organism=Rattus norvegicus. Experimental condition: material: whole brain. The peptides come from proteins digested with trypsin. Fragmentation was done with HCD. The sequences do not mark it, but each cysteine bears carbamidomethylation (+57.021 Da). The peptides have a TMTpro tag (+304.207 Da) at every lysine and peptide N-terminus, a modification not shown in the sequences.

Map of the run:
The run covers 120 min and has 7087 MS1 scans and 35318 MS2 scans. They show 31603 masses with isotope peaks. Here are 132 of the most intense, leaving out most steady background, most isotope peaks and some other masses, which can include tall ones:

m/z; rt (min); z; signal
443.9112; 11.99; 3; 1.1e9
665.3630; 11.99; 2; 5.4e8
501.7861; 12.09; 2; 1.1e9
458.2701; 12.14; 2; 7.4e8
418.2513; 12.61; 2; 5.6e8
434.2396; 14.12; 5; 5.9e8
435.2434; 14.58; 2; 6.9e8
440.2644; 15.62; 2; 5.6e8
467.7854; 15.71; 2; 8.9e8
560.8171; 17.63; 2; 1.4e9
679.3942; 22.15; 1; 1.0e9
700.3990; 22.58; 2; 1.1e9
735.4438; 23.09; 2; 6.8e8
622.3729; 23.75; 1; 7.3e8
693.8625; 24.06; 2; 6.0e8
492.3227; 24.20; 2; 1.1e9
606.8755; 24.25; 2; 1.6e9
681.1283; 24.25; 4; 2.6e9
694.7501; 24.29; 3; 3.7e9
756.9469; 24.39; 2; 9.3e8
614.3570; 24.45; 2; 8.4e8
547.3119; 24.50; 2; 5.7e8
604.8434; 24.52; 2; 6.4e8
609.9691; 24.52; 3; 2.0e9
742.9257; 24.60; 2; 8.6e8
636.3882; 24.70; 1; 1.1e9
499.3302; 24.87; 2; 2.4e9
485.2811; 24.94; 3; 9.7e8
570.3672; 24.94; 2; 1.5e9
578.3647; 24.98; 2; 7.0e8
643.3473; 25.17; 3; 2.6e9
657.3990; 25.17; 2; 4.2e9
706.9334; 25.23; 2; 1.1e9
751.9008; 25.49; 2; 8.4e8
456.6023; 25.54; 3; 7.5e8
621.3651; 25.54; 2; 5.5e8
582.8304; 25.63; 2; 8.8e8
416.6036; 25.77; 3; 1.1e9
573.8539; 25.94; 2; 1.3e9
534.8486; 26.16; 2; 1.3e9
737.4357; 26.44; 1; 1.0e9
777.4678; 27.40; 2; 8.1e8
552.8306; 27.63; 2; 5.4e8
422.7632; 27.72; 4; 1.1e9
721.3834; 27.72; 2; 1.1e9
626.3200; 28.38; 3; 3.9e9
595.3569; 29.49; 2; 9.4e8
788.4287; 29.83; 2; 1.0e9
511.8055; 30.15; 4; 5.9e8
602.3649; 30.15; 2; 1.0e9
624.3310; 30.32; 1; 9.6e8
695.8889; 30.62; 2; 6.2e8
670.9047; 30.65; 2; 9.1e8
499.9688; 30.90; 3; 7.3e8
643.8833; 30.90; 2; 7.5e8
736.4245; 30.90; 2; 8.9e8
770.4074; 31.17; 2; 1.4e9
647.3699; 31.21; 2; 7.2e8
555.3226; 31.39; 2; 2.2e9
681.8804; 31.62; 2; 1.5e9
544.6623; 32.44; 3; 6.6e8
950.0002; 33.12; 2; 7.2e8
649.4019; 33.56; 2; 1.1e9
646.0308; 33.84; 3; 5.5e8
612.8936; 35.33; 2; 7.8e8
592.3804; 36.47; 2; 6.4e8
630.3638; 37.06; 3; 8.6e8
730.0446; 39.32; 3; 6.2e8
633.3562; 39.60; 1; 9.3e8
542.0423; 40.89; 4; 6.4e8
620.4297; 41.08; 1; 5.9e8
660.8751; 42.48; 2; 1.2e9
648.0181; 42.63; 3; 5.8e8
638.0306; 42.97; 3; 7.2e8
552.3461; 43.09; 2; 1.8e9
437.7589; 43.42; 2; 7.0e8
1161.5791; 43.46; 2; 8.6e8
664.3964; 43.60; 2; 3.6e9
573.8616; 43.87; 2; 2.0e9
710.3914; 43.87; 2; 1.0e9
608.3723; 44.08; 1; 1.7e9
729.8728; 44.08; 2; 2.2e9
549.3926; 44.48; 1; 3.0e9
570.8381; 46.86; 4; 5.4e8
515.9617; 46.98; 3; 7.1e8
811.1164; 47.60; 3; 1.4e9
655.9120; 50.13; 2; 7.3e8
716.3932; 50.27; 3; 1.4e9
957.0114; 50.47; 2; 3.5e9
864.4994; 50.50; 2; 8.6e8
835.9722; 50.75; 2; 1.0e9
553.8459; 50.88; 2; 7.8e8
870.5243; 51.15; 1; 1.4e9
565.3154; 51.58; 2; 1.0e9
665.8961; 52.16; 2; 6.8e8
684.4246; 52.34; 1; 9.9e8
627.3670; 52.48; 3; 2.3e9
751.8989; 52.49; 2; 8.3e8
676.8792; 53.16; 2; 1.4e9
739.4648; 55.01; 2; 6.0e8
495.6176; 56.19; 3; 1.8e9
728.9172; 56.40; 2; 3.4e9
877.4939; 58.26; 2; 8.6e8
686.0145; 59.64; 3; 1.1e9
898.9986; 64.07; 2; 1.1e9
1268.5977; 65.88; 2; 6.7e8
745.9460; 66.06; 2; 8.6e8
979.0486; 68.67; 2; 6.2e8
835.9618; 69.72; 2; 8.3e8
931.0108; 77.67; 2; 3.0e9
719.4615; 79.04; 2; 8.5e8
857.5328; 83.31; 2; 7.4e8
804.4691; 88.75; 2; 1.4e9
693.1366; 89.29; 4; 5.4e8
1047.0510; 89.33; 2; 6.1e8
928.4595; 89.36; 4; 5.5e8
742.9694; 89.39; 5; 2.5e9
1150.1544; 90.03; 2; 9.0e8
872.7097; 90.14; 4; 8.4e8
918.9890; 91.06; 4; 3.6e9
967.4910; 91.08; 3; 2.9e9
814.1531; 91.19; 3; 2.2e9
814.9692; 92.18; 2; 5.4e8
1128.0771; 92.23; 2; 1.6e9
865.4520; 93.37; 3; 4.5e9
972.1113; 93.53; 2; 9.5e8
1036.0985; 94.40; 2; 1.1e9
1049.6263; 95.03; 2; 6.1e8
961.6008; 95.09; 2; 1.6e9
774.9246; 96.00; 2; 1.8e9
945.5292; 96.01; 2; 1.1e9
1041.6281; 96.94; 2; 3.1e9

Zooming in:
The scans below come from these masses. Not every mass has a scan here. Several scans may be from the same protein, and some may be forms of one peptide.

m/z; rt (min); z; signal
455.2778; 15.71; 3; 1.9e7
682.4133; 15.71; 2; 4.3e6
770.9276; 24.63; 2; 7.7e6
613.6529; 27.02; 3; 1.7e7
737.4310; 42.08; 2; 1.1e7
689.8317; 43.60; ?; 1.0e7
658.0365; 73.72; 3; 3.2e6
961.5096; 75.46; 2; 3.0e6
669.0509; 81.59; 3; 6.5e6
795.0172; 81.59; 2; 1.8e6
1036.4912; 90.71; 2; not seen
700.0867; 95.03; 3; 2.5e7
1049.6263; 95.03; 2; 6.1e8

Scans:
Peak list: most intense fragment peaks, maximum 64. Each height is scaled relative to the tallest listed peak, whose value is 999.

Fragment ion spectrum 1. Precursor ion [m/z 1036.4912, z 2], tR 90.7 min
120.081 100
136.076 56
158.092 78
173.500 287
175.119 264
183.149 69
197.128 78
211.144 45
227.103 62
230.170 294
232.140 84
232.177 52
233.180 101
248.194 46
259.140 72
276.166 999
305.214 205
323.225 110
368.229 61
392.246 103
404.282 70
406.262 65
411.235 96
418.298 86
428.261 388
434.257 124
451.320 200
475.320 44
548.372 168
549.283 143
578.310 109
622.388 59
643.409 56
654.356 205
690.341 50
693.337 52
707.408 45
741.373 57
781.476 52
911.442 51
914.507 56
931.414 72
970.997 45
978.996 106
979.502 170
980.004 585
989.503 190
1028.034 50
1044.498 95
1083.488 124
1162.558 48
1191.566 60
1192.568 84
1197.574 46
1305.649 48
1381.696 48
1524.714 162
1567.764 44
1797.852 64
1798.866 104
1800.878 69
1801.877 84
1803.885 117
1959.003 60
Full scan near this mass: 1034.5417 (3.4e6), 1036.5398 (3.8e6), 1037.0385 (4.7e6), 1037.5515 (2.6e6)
Assignments: [(175.119, "y(1)"), (276.166, "y(2)"), (690.341, "y(6)"), (989.503, "y(8)"), (434.257, "b(1)"), (549.283, "b(2)"), (693.337, "b(4)"), (911.442, "b(6)"), (1083.488, "b(8)"), (158.092, "y(1)-NH3"), (259.140, "y(2)-NH3"), (406.262, "a(1)"), (578.310, "a(3)"), (120.081, "imm F"), (305.214, "tag ion")]
Hits:
1. EDGSFAGDIWGEIDTR (0.90)
From: Geranylgeranyl transferase type-2 subunit beta (Rabggtb, Q08603)

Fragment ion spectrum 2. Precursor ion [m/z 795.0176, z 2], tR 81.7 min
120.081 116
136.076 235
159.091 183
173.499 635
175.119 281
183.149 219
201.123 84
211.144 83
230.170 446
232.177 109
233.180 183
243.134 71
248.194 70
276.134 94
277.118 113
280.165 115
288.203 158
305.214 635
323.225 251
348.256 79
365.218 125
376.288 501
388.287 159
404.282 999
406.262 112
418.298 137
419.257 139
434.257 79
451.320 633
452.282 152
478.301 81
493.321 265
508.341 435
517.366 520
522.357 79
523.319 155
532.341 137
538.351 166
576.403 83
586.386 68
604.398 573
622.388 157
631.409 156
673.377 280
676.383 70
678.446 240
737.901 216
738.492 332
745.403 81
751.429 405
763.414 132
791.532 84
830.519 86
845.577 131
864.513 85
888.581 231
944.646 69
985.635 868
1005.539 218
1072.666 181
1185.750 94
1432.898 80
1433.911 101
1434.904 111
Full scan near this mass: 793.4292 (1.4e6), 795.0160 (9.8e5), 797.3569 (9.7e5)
Assignments: [(451.320, "y(1)"), (508.341, "y(2)"), (678.446, "y(4)"), (791.532, "y(5)"), (888.581, "y(6)"), (985.635, "y(7)"), (493.321, "y(7)²⁺"), (1072.666, "y(8)"), (1185.750, "y(9)"), (404.282, "b(1)"), (517.366, "b(2)"), (604.398, "b(3)"), (586.386, "b(3)-H2O"), (376.288, "a(1)"), (576.403, "a(3)"), (183.149, "internal PL-CO"), (201.123, "internal IS"), (211.144, "internal PL"), (365.218, "internal PPLG"), (478.301, "internal PPLGL"), (305.214, "tag ion")]
Hits:
1. VISPPLGLGK (0.99)
From: Voltage-dependent P/Q-type calcium channel subunit alpha-1A (Cacna1a, P54282)

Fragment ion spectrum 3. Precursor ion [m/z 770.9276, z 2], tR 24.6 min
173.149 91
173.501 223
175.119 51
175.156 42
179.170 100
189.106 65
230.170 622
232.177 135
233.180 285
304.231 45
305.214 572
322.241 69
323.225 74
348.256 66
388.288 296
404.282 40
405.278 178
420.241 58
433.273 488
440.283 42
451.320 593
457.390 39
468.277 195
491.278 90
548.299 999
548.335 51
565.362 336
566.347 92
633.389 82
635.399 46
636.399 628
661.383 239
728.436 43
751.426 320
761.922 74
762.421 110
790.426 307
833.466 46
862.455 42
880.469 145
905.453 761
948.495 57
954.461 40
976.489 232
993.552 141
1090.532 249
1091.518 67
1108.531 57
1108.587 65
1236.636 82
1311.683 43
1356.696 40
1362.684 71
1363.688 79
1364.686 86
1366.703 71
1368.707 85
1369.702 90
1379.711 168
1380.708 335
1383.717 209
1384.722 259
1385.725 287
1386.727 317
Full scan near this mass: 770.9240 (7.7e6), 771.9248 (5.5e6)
Assignments: [(451.320, "y(1)"), (565.362, "y(2)"), (636.399, "y(3)"), (751.426, "y(4)"), (880.469, "y(5)"), (993.552, "y(6)"), (1108.587, "y(7)"), (433.273, "b(1)"), (548.299, "b(2)"), (661.383, "b(3)"), (790.426, "b(4)"), (905.453, "b(5)"), (976.489, "b(6)"), (1090.532, "b(7)"), (548.335, "y(2)-NH3"), (862.455, "y(5)-H2O"), (405.278, "a(1)"), (633.389, "a(3)"), (948.495, "a(6)"), (761.922, "p-H2O²⁺"), (305.214, "tag ion"), (762.421, "p-H2O²⁺+i")]
Hits:
1. QDLEDANK (0.99)
From: GRIP and coiled-coil domain-containing protein 1 (Gcc1, A6IEA5)

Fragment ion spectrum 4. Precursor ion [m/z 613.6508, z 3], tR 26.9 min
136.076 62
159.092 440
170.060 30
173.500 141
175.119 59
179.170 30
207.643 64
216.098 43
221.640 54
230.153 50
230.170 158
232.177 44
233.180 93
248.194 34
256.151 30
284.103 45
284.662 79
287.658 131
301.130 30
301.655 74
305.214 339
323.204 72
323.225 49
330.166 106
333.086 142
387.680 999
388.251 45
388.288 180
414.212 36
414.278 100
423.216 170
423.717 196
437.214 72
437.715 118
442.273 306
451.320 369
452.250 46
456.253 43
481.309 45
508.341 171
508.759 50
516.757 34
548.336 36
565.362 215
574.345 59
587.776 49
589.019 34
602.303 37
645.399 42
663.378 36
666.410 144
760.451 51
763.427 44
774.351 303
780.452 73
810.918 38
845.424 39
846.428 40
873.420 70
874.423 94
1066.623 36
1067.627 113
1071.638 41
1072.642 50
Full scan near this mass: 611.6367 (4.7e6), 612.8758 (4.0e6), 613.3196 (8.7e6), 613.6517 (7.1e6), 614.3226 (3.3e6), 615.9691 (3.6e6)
Assignments: [(451.320, "y(1)"), (565.362, "y(2)"), (666.410, "y(3)"), (780.452, "y(4)"), (442.273, "b(1)"), (221.640, "b(1)²⁺"), (602.303, "b(2)"), (301.655, "b(2)²⁺"), (330.166, "b(3)²⁺"), (774.351, "b(4)"), (387.680, "b(4)²⁺"), (873.420, "b(5)"), (437.214, "b(5)²⁺"), (548.336, "y(2)-NH3"), (763.427, "y(4)-NH3"), (414.278, "a(1)"), (845.424, "a(5)"), (216.098, "internal NT"), (301.130, "internal WN"), (333.086, "internal CGD"), (159.092, "imm W"), (305.214, "tag ion"), (846.428, "a(5)+i")]
Hits:
1. HCGDVWNTNK (0.99)
From: Coiled-coil domain-containing protein 127 (Ccdc127, Q6PEB9)

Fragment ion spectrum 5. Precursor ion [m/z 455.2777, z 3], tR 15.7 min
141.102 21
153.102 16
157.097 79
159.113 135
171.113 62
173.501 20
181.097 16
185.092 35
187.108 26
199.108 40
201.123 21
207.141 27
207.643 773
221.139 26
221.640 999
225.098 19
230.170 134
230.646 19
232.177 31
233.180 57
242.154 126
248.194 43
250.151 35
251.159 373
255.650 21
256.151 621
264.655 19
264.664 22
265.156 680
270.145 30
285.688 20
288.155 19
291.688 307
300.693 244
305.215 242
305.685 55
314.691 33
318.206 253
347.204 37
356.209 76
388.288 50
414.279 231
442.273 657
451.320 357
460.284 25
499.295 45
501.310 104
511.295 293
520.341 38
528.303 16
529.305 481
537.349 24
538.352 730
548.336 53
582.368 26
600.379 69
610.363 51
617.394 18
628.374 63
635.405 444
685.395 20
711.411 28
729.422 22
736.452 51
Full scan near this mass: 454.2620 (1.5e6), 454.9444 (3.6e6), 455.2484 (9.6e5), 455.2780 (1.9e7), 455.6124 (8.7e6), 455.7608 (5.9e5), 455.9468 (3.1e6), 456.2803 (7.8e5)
Assignments: [(451.320, "y(1)"), (538.352, "y(2)"), (635.405, "y(3)"), (318.206, "y(3)²⁺"), (736.452, "y(4)"), (442.273, "b(1)"), (221.640, "b(1)²⁺"), (529.305, "b(2)"), (265.156, "b(2)²⁺"), (628.374, "b(3)"), (314.691, "b(3)²⁺"), (729.422, "b(4)"), (520.341, "y(2)-H2O"), (617.394, "y(3)-H2O"), (511.295, "b(2)-H2O"), (256.151, "b(2)-H2O²⁺"), (610.363, "b(3)-H2O"), (305.685, "b(3)-H2O²⁺"), (711.411, "b(4)-H2O"), (356.209, "b(4)-H2O²⁺"), (414.279, "a(1)"), (501.310, "a(2)"), (600.379, "a(3)"), (157.097, "internal PS-CO"), (159.113, "internal SV-CO"), (171.113, "internal TP-CO"), (181.097, "internal TP-H2O"), (185.092, "internal PS"), (187.108, "internal SV"), (199.108, "internal TP"), (201.123, "internal VT"), (270.145, "internal SVT-H2O"), (288.155, "internal SVT"), (305.215, "tag ion")]
Hits:
1. HSVTPSK (0.99)
From: Calsyntenin-3 (Clstn3, Q8R553)

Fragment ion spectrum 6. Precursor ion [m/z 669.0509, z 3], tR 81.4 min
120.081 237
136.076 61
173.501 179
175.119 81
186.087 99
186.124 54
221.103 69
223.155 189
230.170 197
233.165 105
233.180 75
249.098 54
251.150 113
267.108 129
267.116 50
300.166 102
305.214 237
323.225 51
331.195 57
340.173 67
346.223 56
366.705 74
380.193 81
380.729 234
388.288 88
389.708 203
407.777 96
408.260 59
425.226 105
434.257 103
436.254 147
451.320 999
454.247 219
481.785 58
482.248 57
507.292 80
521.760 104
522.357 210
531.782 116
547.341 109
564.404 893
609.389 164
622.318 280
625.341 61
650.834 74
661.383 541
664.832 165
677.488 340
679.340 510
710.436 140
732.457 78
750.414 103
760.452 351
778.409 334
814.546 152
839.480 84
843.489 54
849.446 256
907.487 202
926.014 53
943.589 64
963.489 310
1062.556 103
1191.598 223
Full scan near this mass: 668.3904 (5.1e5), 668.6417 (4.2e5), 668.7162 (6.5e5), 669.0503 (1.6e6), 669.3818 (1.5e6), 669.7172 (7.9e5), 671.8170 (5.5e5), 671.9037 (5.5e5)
Assignments: [(451.320, "y(1)"), (564.404, "y(2)"), (677.488, "y(3)"), (814.546, "y(4)"), (407.777, "y(4)²⁺"), (943.589, "y(5)"), (436.254, "b(1)"), (507.292, "b(2)"), (622.318, "b(3)"), (679.340, "b(4)"), (778.409, "b(5)"), (849.446, "b(6)"), (963.489, "b(7)"), (1062.556, "b(8)"), (1191.598, "b(9)"), (664.832, "b(10)²⁺"), (408.260, "a(1)"), (750.414, "a(5)"), (186.087, "internal AN"), (223.155, "internal HI-CO"), (249.098, "internal EH-H2O"), (251.150, "internal HI"), (267.108, "internal EH"), (380.193, "internal EHI"), (305.214, "tag ion")]
Hits:
1. MADGVANVEHILK (0.99)
From: 5'-nucleotidase (Nt5c3a, A6K120)

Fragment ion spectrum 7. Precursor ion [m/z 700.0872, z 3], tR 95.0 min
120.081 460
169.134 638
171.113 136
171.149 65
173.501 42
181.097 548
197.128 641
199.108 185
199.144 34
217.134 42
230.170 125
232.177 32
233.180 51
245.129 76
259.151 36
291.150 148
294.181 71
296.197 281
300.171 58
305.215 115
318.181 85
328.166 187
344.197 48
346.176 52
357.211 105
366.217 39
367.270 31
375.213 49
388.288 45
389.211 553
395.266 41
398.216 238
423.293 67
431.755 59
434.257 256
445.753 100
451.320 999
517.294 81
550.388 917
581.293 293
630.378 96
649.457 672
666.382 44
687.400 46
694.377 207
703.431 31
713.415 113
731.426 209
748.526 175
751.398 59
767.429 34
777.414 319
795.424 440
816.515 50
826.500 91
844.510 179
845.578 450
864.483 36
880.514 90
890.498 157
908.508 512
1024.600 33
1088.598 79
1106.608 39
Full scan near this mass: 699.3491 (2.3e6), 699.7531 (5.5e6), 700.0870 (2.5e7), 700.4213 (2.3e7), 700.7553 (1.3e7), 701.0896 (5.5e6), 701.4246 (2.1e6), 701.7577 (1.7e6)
Assignments: [(451.320, "y(1)"), (550.388, "y(2)"), (649.457, "y(3)"), (748.526, "y(4)"), (845.578, "y(5)"), (423.293, "y(5)²⁺"), (434.257, "b(1)"), (581.293, "b(2)"), (694.377, "b(3)"), (795.424, "b(4)"), (908.508, "b(5)"), (1106.608, "b(7)"), (517.294, "b(2)-CH4SO"), (630.378, "b(3)-CH4SO"), (731.426, "b(4)-CH4SO"), (777.414, "b(4)-H2O"), (844.510, "b(5)-CH4SO"), (890.498, "b(5)-H2O"), (1088.598, "b(7)-H2O"), (666.382, "a(3)"), (767.429, "a(4)"), (880.514, "a(5)"), (169.134, "internal PV-CO"), (171.113, "internal PT-CO"), (171.149, "internal VV-CO"), (181.097, "internal PT-H2O"), (197.128, "internal PV"), (199.108, "internal PT"), (199.144, "internal VV"), (217.134, "internal FP-CO"), (245.129, "internal FP"), (296.197, "internal PVV"), (328.166, "internal PTF-H2O"), (344.197, "internal FPV"), (346.176, "internal PTF"), (395.266, "internal PVVV"), (120.081, "imm F"), (305.215, "tag ion")]
Hits:
1. EM(+15.99)LTLPTFPVVVK (0.99)
From: Synapsin-2 (Syn2, Q63537)

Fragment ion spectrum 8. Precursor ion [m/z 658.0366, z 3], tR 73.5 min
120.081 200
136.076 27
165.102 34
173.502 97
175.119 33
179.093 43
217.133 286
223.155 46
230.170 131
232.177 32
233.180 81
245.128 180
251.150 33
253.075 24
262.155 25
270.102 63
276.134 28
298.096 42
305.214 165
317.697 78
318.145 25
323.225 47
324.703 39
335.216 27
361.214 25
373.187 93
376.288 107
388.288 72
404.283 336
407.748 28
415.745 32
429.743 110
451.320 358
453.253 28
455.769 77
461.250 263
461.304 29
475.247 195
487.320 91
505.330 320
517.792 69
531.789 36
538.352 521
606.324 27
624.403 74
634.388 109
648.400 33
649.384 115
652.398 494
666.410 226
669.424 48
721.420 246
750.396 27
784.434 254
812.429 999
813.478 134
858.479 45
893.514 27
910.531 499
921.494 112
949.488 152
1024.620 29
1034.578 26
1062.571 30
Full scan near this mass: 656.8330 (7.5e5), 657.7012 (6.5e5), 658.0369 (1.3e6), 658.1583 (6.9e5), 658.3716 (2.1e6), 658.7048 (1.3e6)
Assignments: [(451.320, "y(1)"), (538.352, "y(2)"), (666.410, "y(3)"), (813.478, "y(4)"), (910.531, "y(5)"), (455.769, "y(5)²⁺"), (404.283, "b(1)"), (505.330, "b(2)"), (652.398, "b(3)"), (812.429, "b(4)"), (949.488, "b(5)"), (475.247, "b(5)²⁺"), (1062.571, "b(6)"), (531.789, "b(6)²⁺"), (648.400, "y(3)-H2O"), (649.384, "y(3)-NH3"), (324.703, "y(3)-H2O²⁺"), (487.320, "b(2)-H2O"), (634.388, "b(3)-H2O"), (376.288, "a(1)"), (624.403, "a(3)"), (784.434, "a(4)"), (921.494, "a(5)"), (1034.578, "a(6)"), (217.133, "internal PF-CO"), (223.155, "internal HL-CO"), (245.128, "internal PF"), (251.150, "internal HL"), (270.102, "internal CH-CO"), (276.134, "internal FQ"), (298.096, "internal CH"), (373.187, "internal PFQ"), (120.081, "imm F"), (305.214, "tag ion")]
Hits:
1. VTFCHLPFQSK (0.99)
From: Syntaxin-binding protein 5 (Stxbp5, Q9WU70)

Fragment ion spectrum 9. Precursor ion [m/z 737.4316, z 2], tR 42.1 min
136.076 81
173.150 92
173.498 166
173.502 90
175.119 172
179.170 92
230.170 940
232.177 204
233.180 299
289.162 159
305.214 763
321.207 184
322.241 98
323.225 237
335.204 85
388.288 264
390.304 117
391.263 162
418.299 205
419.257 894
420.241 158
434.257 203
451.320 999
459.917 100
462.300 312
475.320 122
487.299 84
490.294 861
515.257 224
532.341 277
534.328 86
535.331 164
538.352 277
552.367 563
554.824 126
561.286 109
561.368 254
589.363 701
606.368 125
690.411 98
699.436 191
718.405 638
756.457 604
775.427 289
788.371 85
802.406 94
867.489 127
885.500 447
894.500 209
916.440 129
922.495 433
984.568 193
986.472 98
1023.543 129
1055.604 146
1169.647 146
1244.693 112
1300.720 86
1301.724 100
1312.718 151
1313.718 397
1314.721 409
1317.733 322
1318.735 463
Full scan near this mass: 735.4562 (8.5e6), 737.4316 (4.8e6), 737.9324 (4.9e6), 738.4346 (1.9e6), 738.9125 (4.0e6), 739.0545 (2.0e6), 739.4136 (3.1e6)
Assignments: [(451.320, "y(1)"), (552.367, "y(2)"), (699.436, "y(3)"), (756.457, "y(4)"), (885.500, "y(5)"), (984.568, "y(6)"), (1055.604, "y(7)"), (419.257, "b(1)"), (490.294, "b(2)"), (589.363, "b(3)"), (718.405, "b(4)"), (775.427, "b(5)"), (922.495, "b(6)"), (1023.543, "b(7)"), (867.489, "y(5)-H2O"), (391.263, "a(1)"), (462.300, "a(2)"), (561.368, "a(3)"), (690.411, "a(4)"), (894.500, "a(6)"), (305.214, "tag ion")]
Hits:
1. NAVEGFTK (0.99)
From: von Willebrand factor A domain-containing protein 5A (Vwa5al1, D4A1U8)

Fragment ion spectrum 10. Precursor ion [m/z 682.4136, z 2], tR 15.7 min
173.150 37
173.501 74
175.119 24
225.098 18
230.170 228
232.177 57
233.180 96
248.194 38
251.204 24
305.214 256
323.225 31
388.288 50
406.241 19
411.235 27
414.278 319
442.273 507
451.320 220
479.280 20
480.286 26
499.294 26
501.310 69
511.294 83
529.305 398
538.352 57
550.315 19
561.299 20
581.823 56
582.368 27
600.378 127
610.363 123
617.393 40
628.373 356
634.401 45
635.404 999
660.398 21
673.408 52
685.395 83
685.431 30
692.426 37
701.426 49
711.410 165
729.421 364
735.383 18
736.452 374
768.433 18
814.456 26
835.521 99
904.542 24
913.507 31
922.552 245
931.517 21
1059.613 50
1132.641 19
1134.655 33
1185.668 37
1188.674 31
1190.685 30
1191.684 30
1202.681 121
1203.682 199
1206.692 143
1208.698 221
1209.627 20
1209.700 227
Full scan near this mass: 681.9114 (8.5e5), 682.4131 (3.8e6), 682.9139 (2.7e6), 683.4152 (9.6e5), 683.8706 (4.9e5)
The same neutral mass as scan 5, in a different charge state and at about the same time. Shared peaks include that scan's b(1), b(2), b(3), b(4), y(1), y(2), y(3) and y(4).
Assignments: [(451.320, "y(1)"), (538.352, "y(2)"), (635.404, "y(3)"), (736.452, "y(4)"), (835.521, "y(5)"), (922.552, "y(6)"), (442.273, "b(1)"), (529.305, "b(2)"), (628.373, "b(3)"), (729.421, "b(4)"), (913.507, "b(6)"), (617.393, "y(3)-H2O"), (904.542, "y(6)-H2O"), (511.294, "b(2)-H2O"), (610.363, "b(3)-H2O"), (711.410, "b(4)-H2O"), (414.278, "a(1)"), (501.310, "a(2)"), (600.378, "a(3)"), (701.426, "a(4)"), (673.408, "p-H2O²⁺"), (305.214, "tag ion")]
Hits:
1. HSVTPSK (0.99)
From: Calsyntenin-3 (Clstn3, Q8R553)

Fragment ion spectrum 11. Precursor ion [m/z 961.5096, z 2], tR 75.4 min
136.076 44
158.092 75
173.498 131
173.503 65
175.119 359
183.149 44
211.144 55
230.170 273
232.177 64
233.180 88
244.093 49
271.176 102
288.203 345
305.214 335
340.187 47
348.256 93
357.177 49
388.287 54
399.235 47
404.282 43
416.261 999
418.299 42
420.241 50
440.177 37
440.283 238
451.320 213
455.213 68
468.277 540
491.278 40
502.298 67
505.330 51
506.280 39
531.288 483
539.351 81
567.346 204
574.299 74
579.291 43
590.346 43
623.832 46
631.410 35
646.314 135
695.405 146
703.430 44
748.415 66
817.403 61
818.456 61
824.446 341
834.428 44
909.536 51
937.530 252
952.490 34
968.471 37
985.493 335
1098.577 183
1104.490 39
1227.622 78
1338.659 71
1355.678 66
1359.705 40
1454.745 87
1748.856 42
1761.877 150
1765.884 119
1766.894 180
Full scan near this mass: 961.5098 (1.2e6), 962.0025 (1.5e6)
Assignments: [(175.119, "y(1)"), (288.203, "y(2)"), (416.261, "y(4)"), (531.288, "y(5)"), (646.314, "y(6)"), (985.493, "y(9)"), (1098.577, "y(10)"), (1227.622, "y(11)"), (1355.678, "y(12)"), (1454.745, "y(13)"), (468.277, "b(1)"), (567.346, "b(2)"), (695.405, "b(3)"), (824.446, "b(4)"), (937.530, "b(5)"), (158.092, "y(1)-NH3"), (271.176, "y(2)-NH3"), (399.235, "y(4)-NH3"), (968.471, "y(9)-NH3"), (1338.659, "y(12)-NH3"), (440.283, "a(1)"), (539.351, "a(2)"), (909.536, "a(5)"), (183.149, "internal LP-CO"), (211.144, "internal LP"), (244.093, "internal DGA"), (340.187, "internal ELP"), (357.177, "internal VQE"), (455.213, "internal PLED"), (136.076, "imm Y"), (305.214, "tag ion")]
Hits:
1. YVQELPLEDDGALR (0.99)
From: von Willebrand factor A domain-containing protein 5A (Vwa5al1, D4A1U8)

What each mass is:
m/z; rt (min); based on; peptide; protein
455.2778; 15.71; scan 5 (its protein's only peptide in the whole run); HSVTPSK; Clstn3 (rests on one peptide)
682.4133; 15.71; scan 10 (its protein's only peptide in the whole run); HSVTPSK; Clstn3 (rests on one peptide)
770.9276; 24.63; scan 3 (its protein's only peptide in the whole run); QDLEDANK; Gcc1 (rests on one peptide)
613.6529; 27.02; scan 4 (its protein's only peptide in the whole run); HCGDVWNTNK; Ccdc127 (rests on one peptide)
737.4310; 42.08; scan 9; NAVEGFTK; Vwa5al1
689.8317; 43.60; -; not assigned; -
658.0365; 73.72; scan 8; VTFCHLPFQSK; Stxbp5
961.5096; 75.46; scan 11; YVQELPLEDDGALR; Vwa5al1
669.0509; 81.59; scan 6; MADGVANVEHILK; Nt5c3a
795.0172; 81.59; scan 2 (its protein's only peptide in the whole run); VISPPLGLGK; Cacna1a (rests on one peptide)
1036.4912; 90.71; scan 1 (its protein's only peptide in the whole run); EDGSFAGDIWGEIDTR; Rabggtb (rests on one peptide)
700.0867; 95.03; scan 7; EM(+15.99)LTLPTFPVVVK; Syn2
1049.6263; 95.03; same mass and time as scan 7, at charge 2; EM(+15.99)LTLPTFPVVVK; Syn2

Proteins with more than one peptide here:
- Scans 9 and 11: 2 peptides of von Willebrand factor A domain-containing protein 5A (Vwa5al1, D4A1U8). These scans cover residues 246-259 and 888-895 of its 915 residues.